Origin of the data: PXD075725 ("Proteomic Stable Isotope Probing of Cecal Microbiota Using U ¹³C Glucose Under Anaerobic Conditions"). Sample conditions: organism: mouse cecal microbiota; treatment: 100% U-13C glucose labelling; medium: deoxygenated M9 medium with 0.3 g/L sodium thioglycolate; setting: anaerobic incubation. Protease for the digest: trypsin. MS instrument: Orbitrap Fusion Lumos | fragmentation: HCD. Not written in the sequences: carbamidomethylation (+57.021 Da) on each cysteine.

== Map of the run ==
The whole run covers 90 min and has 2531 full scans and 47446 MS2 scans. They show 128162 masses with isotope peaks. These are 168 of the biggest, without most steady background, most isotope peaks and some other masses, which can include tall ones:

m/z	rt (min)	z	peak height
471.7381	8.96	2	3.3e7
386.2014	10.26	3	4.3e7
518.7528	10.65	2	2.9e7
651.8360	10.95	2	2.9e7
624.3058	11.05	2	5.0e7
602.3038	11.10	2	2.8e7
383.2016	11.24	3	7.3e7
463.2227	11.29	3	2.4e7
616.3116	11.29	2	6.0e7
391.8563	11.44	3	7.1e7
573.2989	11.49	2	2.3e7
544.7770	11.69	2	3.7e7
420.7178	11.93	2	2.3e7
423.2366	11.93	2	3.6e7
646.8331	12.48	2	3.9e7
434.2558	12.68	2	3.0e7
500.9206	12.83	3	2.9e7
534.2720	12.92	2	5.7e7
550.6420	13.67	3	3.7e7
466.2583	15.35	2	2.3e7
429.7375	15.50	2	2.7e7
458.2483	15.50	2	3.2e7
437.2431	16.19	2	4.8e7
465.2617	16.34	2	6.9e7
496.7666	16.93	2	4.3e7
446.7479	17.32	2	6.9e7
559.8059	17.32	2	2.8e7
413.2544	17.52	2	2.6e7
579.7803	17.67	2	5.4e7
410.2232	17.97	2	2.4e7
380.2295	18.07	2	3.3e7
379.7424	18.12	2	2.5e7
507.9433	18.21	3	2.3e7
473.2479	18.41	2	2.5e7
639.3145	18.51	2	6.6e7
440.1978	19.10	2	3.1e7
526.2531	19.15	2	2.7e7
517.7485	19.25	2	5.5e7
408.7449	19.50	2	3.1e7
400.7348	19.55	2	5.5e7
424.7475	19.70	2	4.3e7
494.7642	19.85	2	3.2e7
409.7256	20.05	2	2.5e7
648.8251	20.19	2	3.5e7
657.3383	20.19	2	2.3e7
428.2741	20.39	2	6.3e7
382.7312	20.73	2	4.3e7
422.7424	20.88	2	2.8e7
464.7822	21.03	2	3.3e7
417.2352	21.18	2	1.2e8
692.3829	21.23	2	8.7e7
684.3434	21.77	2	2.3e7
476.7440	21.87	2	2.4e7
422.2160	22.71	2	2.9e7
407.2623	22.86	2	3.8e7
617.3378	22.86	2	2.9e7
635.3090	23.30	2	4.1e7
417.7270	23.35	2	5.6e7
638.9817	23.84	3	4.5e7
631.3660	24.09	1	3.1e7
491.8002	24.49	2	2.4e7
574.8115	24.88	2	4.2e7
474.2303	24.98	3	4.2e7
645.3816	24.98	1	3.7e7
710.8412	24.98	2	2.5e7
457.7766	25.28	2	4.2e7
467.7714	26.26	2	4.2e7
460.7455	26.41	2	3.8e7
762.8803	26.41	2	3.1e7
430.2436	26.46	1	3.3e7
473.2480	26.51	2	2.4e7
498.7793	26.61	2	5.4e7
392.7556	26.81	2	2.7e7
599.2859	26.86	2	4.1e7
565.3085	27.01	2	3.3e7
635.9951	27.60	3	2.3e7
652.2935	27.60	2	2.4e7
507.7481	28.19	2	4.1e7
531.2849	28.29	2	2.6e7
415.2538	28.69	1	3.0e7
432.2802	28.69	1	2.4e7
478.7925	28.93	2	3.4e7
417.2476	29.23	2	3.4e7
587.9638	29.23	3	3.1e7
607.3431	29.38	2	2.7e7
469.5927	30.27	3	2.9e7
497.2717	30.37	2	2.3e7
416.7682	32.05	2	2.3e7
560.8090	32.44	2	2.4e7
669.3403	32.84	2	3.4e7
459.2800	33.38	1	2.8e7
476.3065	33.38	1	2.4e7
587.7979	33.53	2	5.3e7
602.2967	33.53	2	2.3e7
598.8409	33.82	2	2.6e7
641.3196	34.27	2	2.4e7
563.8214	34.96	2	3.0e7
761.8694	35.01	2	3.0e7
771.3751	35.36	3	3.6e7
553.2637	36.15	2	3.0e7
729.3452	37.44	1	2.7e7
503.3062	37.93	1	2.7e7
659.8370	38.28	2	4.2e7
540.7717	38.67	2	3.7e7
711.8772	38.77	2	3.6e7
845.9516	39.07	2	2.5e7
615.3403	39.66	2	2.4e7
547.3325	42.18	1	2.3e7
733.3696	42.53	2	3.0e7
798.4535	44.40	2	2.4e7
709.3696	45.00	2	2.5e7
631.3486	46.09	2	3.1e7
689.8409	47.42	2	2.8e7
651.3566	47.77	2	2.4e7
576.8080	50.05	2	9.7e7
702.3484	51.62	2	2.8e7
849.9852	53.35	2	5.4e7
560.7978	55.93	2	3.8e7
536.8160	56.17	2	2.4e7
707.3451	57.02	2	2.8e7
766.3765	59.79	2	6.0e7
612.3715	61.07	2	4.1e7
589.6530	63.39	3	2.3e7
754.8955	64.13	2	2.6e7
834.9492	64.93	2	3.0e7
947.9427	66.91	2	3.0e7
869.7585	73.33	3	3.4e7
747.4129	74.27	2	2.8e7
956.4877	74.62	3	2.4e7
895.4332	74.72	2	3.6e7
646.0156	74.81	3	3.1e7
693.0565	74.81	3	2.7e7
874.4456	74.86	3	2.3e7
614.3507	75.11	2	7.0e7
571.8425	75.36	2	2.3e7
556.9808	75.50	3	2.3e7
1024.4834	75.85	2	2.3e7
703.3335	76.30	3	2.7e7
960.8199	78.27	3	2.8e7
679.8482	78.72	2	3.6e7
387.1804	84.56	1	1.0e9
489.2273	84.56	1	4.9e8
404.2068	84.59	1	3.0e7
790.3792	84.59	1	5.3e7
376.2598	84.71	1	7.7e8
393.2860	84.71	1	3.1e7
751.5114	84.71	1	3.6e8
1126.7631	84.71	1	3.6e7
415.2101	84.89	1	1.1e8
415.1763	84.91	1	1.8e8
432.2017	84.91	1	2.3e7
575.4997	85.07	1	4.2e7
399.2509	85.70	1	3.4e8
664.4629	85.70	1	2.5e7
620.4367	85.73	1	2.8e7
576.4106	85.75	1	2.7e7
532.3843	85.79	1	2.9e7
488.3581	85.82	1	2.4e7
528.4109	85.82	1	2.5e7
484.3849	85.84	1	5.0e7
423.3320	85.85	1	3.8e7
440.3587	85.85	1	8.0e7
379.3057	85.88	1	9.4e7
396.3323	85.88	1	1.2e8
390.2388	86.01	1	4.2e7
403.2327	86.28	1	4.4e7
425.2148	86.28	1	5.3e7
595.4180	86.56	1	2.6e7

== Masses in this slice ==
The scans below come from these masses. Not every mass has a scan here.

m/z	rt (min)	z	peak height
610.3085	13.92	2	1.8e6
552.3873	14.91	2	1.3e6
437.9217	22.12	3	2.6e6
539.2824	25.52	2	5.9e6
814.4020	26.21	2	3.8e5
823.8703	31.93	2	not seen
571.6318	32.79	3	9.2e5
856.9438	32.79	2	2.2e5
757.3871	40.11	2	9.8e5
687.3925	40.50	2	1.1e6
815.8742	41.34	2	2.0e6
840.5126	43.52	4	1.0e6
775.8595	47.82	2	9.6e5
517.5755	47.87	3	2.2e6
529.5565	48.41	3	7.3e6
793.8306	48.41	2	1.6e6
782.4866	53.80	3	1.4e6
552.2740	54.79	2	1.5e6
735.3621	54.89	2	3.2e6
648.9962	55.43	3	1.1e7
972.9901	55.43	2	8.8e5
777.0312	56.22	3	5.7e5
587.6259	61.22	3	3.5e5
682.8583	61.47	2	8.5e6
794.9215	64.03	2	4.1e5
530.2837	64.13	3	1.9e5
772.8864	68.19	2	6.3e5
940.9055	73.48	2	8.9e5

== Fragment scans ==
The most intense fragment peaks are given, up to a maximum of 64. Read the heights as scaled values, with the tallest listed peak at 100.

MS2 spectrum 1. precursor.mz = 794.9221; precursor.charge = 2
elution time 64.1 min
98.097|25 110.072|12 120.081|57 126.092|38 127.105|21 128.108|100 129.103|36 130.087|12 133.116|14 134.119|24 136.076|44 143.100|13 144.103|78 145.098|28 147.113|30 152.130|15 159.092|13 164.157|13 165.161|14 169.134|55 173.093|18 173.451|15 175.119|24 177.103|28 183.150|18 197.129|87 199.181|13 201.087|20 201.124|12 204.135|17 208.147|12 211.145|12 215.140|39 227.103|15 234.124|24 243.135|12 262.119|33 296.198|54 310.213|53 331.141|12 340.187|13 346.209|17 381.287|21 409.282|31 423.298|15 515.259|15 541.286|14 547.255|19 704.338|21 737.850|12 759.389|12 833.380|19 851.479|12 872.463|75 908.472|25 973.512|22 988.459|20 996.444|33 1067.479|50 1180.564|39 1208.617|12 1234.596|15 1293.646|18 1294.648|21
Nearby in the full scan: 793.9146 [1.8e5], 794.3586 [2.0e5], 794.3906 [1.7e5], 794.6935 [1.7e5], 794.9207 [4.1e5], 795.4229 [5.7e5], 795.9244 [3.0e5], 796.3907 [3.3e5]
Interpretation: VPVIIAYEGWDAAGK
Match probability: 99%
Assignments:
147.113  y1 +K
204.135  y2 +G
346.209  y4 +AA
704.338  y7 +GWD
833.380  y8 +E
996.444  y9 +Y
1067.479  y10 +A
1180.564  y11 +I
1293.646  y12 +I
197.129  b2 +VP
296.198  b3 +V
409.282  b4 +I
129.103  y1-H2O
130.087  y1-NH3
169.134  a2
381.287  a4
310.213  int. PVI
423.298  int. PVII
136.076  imm. Y
159.092  imm. W
1294.648  y12 M+1

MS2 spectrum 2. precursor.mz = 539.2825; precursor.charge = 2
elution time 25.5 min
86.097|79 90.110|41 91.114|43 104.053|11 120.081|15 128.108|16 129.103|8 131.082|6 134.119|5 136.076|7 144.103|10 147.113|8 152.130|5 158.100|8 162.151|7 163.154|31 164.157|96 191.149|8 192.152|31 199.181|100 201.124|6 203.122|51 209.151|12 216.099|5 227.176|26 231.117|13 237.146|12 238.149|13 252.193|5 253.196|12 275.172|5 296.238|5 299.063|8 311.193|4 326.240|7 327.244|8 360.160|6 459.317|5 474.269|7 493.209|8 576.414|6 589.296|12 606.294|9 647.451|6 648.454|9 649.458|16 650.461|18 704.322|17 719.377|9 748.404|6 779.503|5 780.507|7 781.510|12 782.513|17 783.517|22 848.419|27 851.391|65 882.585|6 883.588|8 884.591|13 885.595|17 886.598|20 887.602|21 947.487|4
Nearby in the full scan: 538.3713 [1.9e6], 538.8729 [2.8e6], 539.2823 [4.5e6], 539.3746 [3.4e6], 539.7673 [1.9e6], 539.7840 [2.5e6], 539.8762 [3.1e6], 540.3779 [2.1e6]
Interpretation: LIFDDAQQK
Match probability: 99%
Assignments:
147.113  y1 +K
275.172  y2 +Q
474.269  y4 +AQ
589.296  y5 +D
704.322  y6 +D
851.391  y7 +F
227.176  b2 +LI
129.103  y1-H2O
199.181  a2
86.097  imm. L/I
120.081  imm. F

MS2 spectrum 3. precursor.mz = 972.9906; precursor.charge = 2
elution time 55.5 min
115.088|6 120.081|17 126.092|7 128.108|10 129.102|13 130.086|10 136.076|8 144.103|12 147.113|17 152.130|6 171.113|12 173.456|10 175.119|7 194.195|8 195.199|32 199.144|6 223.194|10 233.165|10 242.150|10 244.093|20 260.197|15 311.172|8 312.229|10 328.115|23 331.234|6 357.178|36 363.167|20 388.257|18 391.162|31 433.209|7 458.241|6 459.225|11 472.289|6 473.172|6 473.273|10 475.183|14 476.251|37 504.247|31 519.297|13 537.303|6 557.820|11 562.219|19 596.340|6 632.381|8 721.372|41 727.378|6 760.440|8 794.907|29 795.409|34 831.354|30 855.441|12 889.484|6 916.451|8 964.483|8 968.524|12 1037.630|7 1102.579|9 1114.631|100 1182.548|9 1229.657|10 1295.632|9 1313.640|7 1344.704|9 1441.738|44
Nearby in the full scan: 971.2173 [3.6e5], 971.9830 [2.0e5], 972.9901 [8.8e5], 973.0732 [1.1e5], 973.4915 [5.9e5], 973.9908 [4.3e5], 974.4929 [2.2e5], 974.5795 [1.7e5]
Interpretation: IGADFPDDPKEQLMGAIK
Match probability: 99%
Assignments:
147.113  y1 +K
260.197  y2 +I
331.234  y3 +A
388.257  y4 +G
519.297  y5 +M
632.381  y6 +L
760.440  y7 +Q
889.484  y8 +E
1114.631  y10 +PK
557.820  y10 2+
1229.657  y11 +D
1441.738  y13 +PD
721.372  y13 2+
794.907  y14 2+ +F
916.451  y17 2+ +GAD
171.113  b2 +IG
242.150  b3 +A
357.178  b4 +D
504.247  b5 +F
831.354  b8 +PDD
129.102  y1-H2O
130.086  y1-NH3
476.251  a5
964.483  p-NH3 2+
244.093  int. GAD
328.115  int. PDD
391.162  int. GADF
475.183  int. DFPD
596.340  int. PKEQL
727.378  int. PKEQLM
120.081  imm. F
795.409  y14 2+ M+1

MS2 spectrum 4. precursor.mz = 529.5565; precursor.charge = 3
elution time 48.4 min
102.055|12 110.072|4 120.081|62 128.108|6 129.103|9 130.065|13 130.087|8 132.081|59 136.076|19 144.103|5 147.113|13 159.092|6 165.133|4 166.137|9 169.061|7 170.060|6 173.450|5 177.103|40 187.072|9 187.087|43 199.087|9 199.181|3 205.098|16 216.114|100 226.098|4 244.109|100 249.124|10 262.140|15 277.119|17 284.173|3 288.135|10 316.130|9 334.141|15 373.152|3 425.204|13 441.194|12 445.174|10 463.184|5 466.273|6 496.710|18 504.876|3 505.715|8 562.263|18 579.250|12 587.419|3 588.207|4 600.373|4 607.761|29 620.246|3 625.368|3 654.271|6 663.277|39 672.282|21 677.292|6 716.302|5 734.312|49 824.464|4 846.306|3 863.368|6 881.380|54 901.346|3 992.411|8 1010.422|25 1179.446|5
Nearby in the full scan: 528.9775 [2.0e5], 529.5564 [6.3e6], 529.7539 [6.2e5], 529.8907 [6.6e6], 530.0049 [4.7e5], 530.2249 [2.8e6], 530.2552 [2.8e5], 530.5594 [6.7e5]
Interpretation: GWEGFEFGDHYDK
Match probability: 99%
Assignments:
147.113  y1 +K
262.140  y2 +D
425.204  y3 +Y
562.263  y4 +H
677.292  y5 +D
734.312  y6 +G
881.380  y7 +F
441.194  y7 2+
1010.422  y8 +E
505.715  y8 2+
579.250  y9 2+ +F
607.761  y10 2+ +G
672.282  y11 2+ +E
244.109  b2 +GW
373.152  b3 +E
129.103  y1-H2O
130.087  y1-NH3
716.302  y6-H2O
863.368  y7-H2O
992.411  y8-H2O
496.710  y8-H2O 2+
226.098  b2-H2O
216.114  a2
169.061  int. EG-H2O
177.103  int. GF-CO
187.072  int. EG
205.098  int. GF
249.124  int. FE-CO
277.119  int. FE
288.135  int. WE-CO
316.130  int. WE
334.141  int. EGF
463.184  int. EGFE
102.055  imm. E
110.072  imm. H
120.081  imm. F
136.076  imm. Y
159.092  imm. W

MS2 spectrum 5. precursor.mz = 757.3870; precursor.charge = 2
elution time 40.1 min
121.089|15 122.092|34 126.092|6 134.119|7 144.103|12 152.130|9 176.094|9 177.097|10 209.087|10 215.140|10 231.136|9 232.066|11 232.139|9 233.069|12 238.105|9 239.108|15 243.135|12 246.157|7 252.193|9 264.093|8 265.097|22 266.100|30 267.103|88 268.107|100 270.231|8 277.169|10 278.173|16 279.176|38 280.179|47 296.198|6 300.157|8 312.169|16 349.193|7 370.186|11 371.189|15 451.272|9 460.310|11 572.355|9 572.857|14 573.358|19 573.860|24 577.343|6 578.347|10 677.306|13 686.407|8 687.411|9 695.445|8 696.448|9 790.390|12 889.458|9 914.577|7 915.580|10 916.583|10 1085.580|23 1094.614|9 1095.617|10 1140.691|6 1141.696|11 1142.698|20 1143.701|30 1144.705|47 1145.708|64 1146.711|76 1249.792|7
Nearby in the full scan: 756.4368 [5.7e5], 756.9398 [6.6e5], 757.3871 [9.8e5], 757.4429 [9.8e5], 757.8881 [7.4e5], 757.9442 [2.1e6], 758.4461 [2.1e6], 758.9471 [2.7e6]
Interpretation: no reliable match

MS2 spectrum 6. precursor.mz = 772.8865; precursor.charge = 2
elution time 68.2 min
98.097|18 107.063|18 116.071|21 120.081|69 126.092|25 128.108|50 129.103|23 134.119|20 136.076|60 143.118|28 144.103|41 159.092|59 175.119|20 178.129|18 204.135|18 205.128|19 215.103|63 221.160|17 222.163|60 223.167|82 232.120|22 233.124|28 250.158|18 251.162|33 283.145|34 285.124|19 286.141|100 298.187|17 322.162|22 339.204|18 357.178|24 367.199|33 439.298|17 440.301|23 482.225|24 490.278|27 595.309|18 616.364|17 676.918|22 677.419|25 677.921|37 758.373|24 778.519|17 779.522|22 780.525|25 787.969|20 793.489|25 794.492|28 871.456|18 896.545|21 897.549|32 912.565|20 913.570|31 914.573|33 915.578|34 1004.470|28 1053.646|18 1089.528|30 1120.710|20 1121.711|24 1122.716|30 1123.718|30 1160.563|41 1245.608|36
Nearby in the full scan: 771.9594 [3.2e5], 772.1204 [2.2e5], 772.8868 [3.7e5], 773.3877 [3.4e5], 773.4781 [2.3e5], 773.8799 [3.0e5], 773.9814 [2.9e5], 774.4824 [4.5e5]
Interpretation: VDAVASMLYLDYGK
Match probability: 70%
Next best: IDGVASMLYLDYGK - 30%
The fragments do not clearly separate these candidates.
Assignments for the leading candidate:
204.135  y2 +GK
367.199  y3 +Y
482.225  y4 +D
595.309  y5 +L
758.373  y6 +Y
871.456  y7 +L
1089.528  y9 +SM
1160.563  y10 +A
215.103  b2 +VD
286.141  b3 +A
129.103  y1-H2O
357.178  int. DAVA
136.076  imm. Y

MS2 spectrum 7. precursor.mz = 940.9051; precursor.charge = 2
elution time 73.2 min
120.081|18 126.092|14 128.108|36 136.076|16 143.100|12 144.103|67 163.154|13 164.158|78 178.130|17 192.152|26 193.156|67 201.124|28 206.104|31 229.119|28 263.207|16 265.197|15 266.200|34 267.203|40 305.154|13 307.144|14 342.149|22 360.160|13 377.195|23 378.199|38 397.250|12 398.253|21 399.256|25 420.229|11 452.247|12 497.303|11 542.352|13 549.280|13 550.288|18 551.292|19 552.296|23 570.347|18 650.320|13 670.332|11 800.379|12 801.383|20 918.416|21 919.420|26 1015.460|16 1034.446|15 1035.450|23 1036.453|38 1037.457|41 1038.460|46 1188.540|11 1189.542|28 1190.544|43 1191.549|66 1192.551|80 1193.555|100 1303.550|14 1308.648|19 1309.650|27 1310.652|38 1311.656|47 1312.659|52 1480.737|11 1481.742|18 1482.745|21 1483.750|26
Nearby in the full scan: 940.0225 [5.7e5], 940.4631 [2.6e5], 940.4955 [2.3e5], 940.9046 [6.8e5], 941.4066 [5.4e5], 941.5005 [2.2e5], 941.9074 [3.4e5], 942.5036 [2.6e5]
Interpretation: EVMAFCQSFMTELCK
Match probability: 90%
Assignments:
307.144  y2 +CK
420.229  y3 +L
650.320  y5 +TE
1015.460  y8 +SFM
1303.550  y10 +CQ
229.119  b2 +EV
360.160  b3 +M
342.149  b3-H2O
201.124  a2
120.081  imm. F

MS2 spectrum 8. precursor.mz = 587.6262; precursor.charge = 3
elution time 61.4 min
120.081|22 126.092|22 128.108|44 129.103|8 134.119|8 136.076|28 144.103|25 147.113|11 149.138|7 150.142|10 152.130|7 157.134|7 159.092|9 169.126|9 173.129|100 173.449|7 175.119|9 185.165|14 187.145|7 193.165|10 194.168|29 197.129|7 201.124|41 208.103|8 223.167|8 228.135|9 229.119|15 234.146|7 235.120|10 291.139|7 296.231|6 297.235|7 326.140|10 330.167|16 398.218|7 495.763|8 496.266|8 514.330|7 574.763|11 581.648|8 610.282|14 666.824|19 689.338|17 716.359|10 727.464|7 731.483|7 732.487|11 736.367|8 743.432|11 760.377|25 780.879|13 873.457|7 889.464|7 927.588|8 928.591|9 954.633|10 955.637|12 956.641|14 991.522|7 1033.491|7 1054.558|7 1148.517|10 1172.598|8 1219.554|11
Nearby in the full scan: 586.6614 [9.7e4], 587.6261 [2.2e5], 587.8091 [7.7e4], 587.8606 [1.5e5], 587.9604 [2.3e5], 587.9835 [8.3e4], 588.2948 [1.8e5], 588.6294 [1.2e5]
Interpretation: SLEVIADCLAGFNHSK
Match probability: 99%
Assignments:
147.113  y1 +K
234.146  y2 +S
689.338  y6
760.377  y7 +A
873.457  y8 +L
1033.491  y9 +C
1148.517  y10 +D
574.763  y10 2+
1219.554  y11 +A
610.282  y11 2+
666.824  y12 2+ +I
716.359  y13 2+ +V
780.879  y14 2+ +E
201.124  b2 +SL
330.167  b3 +E
129.103  y1-H2O
173.129  a2
229.119  int. EV
120.081  imm. F

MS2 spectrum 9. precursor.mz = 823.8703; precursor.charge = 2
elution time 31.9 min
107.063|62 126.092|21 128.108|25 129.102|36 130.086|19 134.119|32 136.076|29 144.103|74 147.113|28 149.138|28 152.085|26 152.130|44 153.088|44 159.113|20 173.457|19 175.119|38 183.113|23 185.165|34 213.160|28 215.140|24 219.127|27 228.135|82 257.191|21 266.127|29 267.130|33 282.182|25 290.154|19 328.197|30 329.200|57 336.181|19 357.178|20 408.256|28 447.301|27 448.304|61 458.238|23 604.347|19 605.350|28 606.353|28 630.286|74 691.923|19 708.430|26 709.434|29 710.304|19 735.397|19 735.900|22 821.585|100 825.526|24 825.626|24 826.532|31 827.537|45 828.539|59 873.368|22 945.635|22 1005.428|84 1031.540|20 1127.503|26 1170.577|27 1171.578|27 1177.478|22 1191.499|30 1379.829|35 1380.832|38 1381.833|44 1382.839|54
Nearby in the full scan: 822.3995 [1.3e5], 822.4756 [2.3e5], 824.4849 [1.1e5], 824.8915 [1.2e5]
Interpretation: AGVVEGNFYDTEAM(+15.99)K
Match probability: 90%
Assignments:
147.113  y1 +K
710.304  y6
873.368  y7 +Y
1191.499  y10 +GNF
228.135  b3 +AGV
129.102  y1-H2O
130.086  y1-NH3
1127.503  y10-CH4SO
136.076  imm. Y

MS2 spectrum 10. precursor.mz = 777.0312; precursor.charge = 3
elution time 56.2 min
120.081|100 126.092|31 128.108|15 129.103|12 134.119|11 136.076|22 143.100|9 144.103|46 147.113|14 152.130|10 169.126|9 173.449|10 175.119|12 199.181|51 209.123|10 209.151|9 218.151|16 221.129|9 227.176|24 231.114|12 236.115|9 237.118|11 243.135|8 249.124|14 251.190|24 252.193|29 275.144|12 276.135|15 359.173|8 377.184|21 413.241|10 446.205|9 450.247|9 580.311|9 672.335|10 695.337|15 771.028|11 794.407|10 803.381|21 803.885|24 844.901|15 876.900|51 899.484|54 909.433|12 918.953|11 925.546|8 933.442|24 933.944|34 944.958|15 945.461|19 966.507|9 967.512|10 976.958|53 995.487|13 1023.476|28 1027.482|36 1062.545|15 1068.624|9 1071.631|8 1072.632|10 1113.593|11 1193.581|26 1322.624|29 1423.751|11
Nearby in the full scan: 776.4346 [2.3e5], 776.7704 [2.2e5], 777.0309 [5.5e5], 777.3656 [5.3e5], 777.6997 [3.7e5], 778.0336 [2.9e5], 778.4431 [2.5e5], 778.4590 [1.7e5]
Interpretation: AGFTSIM(+15.99)FDGSHYPIEENVAK
Match probability: 99%
Assignments:
147.113  y1 +K
218.151  y2 +A
899.484  y8
450.247  y8 2+
1062.545  y9 +Y
672.335  y12 2+ +GSH
803.381  y14 2+ +FD
876.900  y15 2+ +M(+15.99)
933.442  y16 2+ +I
976.958  y17 2+ +S
1027.482  y18 2+ +T
276.135  b3 +AGF
377.184  b4 +T
129.103  y1-H2O
844.901  y15-CH4SO 2+
944.958  y17-CH4SO 2+
995.487  y18-CH4SO 2+
359.173  b4-H2O
446.205  b5-H2O
771.028  p-H2O 3+
221.129  int. FT-CO
231.114  int. FT-H2O
243.135  int. IE
249.124  int. FT
120.081  imm. F
136.076  imm. Y
803.885  y14 2+ M+1
933.944  y16 2+ M+1
945.461  y17-CH4SO 2+ M+1

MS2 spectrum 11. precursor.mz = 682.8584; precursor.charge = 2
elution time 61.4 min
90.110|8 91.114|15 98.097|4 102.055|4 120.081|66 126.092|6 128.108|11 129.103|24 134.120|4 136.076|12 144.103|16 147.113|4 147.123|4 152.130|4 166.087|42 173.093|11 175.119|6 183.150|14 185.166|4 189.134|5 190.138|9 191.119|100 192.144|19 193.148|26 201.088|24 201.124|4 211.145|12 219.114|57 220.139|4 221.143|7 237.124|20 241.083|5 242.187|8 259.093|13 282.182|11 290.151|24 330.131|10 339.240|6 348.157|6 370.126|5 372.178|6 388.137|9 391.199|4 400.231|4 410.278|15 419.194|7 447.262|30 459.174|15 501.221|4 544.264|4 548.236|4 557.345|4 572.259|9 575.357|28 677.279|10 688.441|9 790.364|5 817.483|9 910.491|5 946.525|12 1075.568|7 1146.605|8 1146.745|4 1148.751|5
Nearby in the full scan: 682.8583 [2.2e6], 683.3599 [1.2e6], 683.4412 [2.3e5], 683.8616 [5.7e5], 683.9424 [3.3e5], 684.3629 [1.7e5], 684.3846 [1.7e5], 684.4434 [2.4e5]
Interpretation: AFAEEEIKPIAF
Match probability: 99%
Assignments:
166.087  y1 +F
237.124  y2 +A
447.262  y4 +PI
575.357  y5 +K
688.441  y6 +I
817.483  y7 +E
946.525  y8 +E
1075.568  y9 +E
1146.605  y10 +A
219.114  b2 +AF
290.151  b3 +A
419.194  b4 +E
548.236  b5 +E
677.279  b6 +E
790.364  b7 +I
191.119  a2
391.199  a4
173.093  int. AE-CO
183.150  int. PI-CO
201.088  int. AE
211.145  int. PI
241.083  int. EE-H2O
242.187  int. IK
259.093  int. EE
282.182  int. PIA
330.131  int. AEE
339.240  int. IKP
348.157  int. FAE
370.126  int. EEE-H2O
372.178  int. EEI
388.137  int. EEE
410.278  int. KPIA
459.174  int. AEEE
501.221  int. EEEI
102.055  imm. E
120.081  imm. F

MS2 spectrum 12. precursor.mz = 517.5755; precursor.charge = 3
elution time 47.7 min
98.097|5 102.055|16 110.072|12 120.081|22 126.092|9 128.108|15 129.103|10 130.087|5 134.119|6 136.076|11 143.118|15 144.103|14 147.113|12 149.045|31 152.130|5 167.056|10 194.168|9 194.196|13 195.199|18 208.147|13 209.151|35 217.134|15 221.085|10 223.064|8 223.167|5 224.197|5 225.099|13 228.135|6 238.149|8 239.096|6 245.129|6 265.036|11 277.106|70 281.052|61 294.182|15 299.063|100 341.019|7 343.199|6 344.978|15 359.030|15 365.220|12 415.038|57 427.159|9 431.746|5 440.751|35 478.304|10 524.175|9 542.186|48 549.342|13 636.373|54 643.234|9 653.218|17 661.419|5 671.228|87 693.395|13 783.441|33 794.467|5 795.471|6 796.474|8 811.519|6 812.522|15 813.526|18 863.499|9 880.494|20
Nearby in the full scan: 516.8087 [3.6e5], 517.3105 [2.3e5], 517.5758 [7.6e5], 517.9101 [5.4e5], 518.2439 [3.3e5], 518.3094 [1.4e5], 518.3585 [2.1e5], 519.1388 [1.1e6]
Interpretation: HSSDDEPFSALAFK
Match probability: 99%
Assignments:
147.113  y1 +K
294.182  y2 +F
365.220  y3 +A
478.304  y4 +L
549.342  y5 +A
636.373  y6 +S
783.441  y7 +F
880.494  y8 +P
440.751  y8 2+
225.099  b2 +HS
427.159  b4 +SD
542.186  b5 +D
671.228  b6 +E
129.103  y1-H2O
130.087  y1-NH3
431.746  y8-H2O 2+
524.175  b5-H2O
653.218  b6-H2O
643.234  a6
343.199  int. SALA
102.055  imm. E
110.072  imm. H
120.081  imm. F

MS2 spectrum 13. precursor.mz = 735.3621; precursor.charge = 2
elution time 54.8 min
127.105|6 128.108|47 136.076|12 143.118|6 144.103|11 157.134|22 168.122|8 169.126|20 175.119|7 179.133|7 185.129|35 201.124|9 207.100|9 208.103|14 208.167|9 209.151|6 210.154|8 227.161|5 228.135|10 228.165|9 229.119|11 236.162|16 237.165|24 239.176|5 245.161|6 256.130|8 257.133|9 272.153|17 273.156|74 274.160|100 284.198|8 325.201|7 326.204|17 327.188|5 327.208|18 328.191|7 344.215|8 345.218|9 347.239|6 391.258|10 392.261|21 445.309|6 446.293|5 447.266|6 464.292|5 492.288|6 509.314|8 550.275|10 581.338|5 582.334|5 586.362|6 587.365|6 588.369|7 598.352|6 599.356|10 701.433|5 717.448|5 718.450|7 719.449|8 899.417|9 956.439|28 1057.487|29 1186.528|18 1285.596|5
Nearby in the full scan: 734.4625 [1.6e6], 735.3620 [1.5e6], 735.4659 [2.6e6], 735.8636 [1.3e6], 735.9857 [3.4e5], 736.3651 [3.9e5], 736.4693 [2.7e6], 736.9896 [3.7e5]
Interpretation: LAVETGYWNNFR
Match probability: 99%
Assignments:
175.119  y1 +R
550.275  y4 +NNF
899.417  y6 +YW
956.439  y7 +G
1057.487  y8 +T
1186.528  y9 +E
1285.596  y10 +V
185.129  b2 +LA
284.198  b3 +V
157.134  a2
136.076  imm. Y

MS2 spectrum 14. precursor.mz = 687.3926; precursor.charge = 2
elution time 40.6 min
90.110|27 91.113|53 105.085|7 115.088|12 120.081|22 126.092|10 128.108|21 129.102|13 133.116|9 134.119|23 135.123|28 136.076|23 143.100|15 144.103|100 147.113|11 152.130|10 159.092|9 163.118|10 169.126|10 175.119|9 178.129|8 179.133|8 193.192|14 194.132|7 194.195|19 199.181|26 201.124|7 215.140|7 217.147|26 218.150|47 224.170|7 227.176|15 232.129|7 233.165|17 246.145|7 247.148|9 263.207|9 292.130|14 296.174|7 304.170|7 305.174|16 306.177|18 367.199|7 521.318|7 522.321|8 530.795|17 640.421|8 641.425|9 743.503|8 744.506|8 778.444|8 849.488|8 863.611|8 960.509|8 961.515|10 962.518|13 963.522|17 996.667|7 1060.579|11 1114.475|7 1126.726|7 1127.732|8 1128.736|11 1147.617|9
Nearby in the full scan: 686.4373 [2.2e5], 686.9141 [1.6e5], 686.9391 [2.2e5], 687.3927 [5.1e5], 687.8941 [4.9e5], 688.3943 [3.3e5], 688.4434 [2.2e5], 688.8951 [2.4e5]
Interpretation: LLSPNAQLAVGYK
Match probability: 99%
Assignments:
147.113  y1 +K
367.199  y3 +GY
778.444  y7
849.488  y8 +A
963.522  y9 +N
1060.579  y10 +P
530.795  y10 2+
1147.617  y11 +S
227.176  b2 +LL
129.102  y1-H2O
199.181  a2
136.076  imm. Y

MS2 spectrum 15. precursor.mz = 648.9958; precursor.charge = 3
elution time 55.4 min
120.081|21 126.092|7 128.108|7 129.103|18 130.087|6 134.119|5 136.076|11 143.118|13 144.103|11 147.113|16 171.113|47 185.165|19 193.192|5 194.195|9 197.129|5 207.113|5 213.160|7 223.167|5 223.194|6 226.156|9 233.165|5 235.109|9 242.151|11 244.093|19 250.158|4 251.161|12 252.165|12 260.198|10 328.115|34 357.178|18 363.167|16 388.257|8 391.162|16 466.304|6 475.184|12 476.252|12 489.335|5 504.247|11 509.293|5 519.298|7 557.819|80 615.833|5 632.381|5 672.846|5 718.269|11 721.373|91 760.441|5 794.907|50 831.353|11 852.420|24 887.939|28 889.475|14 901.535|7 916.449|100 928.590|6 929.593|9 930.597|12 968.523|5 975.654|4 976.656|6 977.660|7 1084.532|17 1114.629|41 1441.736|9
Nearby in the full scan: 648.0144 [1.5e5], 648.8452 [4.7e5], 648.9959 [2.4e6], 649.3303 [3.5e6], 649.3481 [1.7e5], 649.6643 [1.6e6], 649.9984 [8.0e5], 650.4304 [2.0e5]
The same neutral mass as scan 3, at another charge and at about the same time. The peaks in common include scan 3's y7, y8, y10, y10 2+, y13, y13 2+, y14 2+ and y17 2+.
Interpretation: IGADFPDDPKEQLMGAIK
Match probability: 99%
Assignments:
147.113  y1 +K
260.198  y2 +I
388.257  y4 +GA
519.298  y5 +M
632.381  y6 +L
760.441  y7 +Q
889.475  y8 +E
509.293  y9 2+ +K
1114.629  y10 +P
557.819  y10 2+
672.846  y12 2+ +DD
1441.736  y13 +P
721.373  y13 2+
794.907  y14 2+ +F
852.420  y15 2+ +D
887.939  y16 2+ +A
916.449  y17 2+ +G
171.113  b2 +IG
242.151  b3 +A
357.178  b4 +D
504.247  b5 +F
831.353  b8 +PDD
129.103  y1-H2O
130.087  y1-NH3
143.118  a2
476.252  a5
226.156  int. PK
244.093  int. GAD
328.115  int. PDD
391.162  int. GADF
475.184  int. DFPD
120.081  imm. F

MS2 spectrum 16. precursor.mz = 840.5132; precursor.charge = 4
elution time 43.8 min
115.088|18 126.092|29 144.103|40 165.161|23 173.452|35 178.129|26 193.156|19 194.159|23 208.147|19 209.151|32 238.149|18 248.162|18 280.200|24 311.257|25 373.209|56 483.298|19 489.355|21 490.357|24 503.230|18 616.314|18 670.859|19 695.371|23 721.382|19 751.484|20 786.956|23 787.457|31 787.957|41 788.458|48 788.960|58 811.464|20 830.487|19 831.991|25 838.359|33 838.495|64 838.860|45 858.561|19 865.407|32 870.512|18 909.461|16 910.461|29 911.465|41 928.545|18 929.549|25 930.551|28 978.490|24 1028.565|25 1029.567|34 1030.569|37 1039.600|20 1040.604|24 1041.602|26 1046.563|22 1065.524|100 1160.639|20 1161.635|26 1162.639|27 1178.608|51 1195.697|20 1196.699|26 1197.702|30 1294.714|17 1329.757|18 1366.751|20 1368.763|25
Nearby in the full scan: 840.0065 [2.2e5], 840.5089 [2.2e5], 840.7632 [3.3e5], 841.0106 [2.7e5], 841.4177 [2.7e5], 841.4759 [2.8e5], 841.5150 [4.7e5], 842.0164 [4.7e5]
Interpretation: no confident match

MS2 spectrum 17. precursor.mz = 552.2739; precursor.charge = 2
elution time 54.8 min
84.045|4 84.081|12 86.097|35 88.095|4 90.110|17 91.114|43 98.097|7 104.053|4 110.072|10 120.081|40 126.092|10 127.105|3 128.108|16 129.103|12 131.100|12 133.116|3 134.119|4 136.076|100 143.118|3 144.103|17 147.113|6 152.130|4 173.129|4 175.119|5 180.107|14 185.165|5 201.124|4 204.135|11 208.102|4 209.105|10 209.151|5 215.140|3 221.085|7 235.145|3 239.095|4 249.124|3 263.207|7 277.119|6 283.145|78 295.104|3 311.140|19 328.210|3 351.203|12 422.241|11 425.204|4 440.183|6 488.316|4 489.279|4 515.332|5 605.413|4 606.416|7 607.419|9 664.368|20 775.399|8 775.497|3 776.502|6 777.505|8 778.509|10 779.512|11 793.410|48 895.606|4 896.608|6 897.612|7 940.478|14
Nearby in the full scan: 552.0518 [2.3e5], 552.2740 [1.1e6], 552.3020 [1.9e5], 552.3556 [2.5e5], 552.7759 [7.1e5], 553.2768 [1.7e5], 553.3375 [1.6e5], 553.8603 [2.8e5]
Interpretation: YFELEAFGK
Match probability: 99%
Assignments:
147.113  y1 +K
204.135  y2 +G
351.203  y3 +F
422.241  y4 +A
664.368  y6 +LE
793.410  y7 +E
940.478  y8 +F
311.140  b2 +YF
440.183  b3 +E
129.103  y1-H2O
775.399  y7-H2O
283.145  a2
249.124  int. FE-CO
277.119  int. FE
84.045  imm. E-H2O
84.081  imm. K-NH3
86.097  imm. L/I
120.081  imm. F
136.076  imm. Y

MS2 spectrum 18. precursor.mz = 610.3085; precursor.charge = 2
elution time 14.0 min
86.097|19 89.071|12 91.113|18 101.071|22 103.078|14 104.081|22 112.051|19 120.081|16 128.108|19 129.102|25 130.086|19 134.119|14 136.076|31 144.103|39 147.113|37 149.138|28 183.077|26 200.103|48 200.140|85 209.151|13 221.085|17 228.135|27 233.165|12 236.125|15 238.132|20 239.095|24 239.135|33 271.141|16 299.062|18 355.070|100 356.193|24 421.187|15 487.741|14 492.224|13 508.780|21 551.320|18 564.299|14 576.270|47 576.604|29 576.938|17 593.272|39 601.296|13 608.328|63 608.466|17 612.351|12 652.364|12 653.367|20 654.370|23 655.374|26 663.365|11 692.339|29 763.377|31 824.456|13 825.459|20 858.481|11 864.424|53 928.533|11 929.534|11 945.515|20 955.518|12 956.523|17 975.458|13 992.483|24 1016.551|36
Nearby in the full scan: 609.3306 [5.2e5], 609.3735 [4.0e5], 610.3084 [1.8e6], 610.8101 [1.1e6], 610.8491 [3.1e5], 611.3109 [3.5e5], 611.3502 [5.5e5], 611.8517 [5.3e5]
Interpretation: NLQTAVTACNK
Match probability: 99%
Assignments:
147.113  y1 +K
421.187  y3 +CN
492.224  y4 +A
593.272  y5 +T
692.339  y6 +V
763.377  y7 +A
864.424  y8 +T
992.483  y9 +Q
228.135  b2 +NL
356.193  b3 +Q
129.102  y1-H2O
130.086  y1-NH3
975.458  y9-NH3
487.741  y9-H2O 2+
200.140  a2
86.097  imm. L/I
101.071  imm. Q

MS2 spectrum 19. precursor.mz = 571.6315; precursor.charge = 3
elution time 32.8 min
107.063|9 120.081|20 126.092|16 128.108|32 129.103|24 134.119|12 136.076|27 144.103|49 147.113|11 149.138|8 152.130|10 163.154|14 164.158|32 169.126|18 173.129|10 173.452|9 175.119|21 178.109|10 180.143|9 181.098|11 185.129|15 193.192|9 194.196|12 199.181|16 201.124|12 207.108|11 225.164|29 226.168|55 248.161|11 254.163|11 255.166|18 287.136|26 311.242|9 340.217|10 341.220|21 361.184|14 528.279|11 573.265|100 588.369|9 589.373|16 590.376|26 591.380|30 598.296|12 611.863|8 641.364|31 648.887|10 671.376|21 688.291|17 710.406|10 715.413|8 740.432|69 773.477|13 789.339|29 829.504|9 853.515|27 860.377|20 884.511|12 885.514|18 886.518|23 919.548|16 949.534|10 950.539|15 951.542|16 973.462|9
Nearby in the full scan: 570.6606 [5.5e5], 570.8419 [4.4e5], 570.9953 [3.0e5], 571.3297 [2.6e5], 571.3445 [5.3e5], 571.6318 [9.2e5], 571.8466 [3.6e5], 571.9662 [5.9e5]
Interpretation: KVNADLVLATDPDADR
Match probability: 99%
Assignments:
175.119  y1 +R
361.184  y3 +AD
181.098  y3 2+
573.265  y5 +PD
287.136  y5 2+
688.291  y6 +D
789.339  y7 +T
860.377  y8 +A
973.462  y9 +L
528.279  b5
641.364  b6 +L
740.432  b7 +V
853.515  b8 +L

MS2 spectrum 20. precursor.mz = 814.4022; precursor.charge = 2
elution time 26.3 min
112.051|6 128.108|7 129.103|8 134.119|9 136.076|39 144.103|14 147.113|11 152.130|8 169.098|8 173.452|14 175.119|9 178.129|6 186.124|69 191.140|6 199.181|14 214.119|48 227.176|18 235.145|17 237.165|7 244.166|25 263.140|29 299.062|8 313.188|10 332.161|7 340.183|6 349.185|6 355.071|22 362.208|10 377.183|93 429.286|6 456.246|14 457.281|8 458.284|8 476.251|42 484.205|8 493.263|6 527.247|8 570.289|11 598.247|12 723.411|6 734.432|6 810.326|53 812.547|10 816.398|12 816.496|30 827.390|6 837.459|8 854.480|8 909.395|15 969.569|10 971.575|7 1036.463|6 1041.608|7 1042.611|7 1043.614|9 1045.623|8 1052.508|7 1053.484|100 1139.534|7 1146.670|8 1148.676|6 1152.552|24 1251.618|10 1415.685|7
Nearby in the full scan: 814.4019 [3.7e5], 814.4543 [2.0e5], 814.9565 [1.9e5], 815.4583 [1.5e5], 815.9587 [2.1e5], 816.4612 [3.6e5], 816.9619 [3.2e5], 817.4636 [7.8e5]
Interpretation: NVYVVPEQEKPDPN
Match probability: 85%
Assignments:
570.289  y5
827.390  y7 +QE
1053.484  y9 +PE
527.247  y9 2+
1152.552  y10 +V
1251.618  y11 +V
214.119  b2 +NV
377.183  b3 +Y
476.251  b4 +V
1036.463  y9-NH3
186.124  a2
349.185  a3
235.145  int. VY-CO
263.140  int. VY
362.208  int. VYV
484.205  int. PEQE
136.076  imm. Y

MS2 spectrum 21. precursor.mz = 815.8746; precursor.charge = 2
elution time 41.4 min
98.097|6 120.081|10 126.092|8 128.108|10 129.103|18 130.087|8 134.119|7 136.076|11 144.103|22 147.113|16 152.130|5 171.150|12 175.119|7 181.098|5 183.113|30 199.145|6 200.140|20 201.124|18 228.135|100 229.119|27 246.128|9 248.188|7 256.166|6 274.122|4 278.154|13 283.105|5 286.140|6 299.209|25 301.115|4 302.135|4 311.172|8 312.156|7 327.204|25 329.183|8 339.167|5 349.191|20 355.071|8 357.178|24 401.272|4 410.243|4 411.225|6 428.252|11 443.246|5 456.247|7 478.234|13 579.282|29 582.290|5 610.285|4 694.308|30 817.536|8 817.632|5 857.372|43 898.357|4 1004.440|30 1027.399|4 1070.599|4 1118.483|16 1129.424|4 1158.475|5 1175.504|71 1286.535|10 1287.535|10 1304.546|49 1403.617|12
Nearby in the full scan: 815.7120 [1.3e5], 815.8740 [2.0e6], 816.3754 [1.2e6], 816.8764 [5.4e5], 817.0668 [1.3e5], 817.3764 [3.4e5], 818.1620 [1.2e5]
Relative to scan 9, this peptide measures about 15.99 Da lighter. The peaks in common include that scan's b3 and y1. Moved by the same mass: that scan's y6 to 694.308, y7 to 857.372, y10 to 1175.504.
Interpretation: AGVVEGNFYDTEAMK
Match probability: 99%
Assignments:
147.113  y1 +K
278.154  y2 +M
349.191  y3 +A
478.234  y4 +E
579.282  y5 +T
694.308  y6 +D
857.372  y7 +Y
1004.440  y8 +F
1118.483  y9 +N
1175.504  y10 +G
1304.546  y11 +E
1403.617  y12 +V
228.135  b3 +AGV
327.204  b4 +V
456.247  b5 +E
129.103  y1-H2O
130.087  y1-NH3
1158.475  y10-NH3
1286.535  y11-H2O
610.285  b7-NH3
200.140  a3
299.209  a4
428.252  a5
171.150  int. VV-CO
199.145  int. VV
201.124  int. VE-CO
229.119  int. VE
256.166  int. GVV
283.105  int. EGN-H2O
286.140  int. VEG
301.115  int. EGN
302.135  int. TEA
120.081  imm. F
136.076  imm. Y
1287.535  y11-H2O M+1

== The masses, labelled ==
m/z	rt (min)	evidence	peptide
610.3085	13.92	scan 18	NLQTAVTACNK
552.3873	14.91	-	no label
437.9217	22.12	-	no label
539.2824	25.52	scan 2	LIFDDAQQK
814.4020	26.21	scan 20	NVYVVPEQEKPDPN
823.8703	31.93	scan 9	AGVVEGNFYDTEAM(+15.99)K
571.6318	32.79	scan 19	KVNADLVLATDPDADR
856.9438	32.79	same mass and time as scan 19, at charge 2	KVNADLVLATDPDADR
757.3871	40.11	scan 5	no label
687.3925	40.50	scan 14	LLSPNAQLAVGYK
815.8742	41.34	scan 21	AGVVEGNFYDTEAMK
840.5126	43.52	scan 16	no label
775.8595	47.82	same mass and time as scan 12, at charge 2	HSSDDEPFSALAFK
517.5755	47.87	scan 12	HSSDDEPFSALAFK
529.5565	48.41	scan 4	GWEGFEFGDHYDK
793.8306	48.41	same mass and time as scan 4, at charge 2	GWEGFEFGDHYDK
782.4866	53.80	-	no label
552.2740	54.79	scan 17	YFELEAFGK
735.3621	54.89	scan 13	LAVETGYWNNFR
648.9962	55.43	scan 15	IGADFPDDPKEQLMGAIK
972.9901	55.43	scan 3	IGADFPDDPKEQLMGAIK
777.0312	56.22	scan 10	AGFTSIM(+15.99)FDGSHYPIEENVAK
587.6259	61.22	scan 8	SLEVIADCLAGFNHSK
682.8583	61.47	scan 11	AFAEEEIKPIAF
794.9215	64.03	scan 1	VPVIIAYEGWDAAGK
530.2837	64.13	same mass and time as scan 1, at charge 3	VPVIIAYEGWDAAGK
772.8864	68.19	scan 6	VDAVASMLYLDYGK (uncertain)
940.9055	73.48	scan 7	EVMAFCQSFMTELCK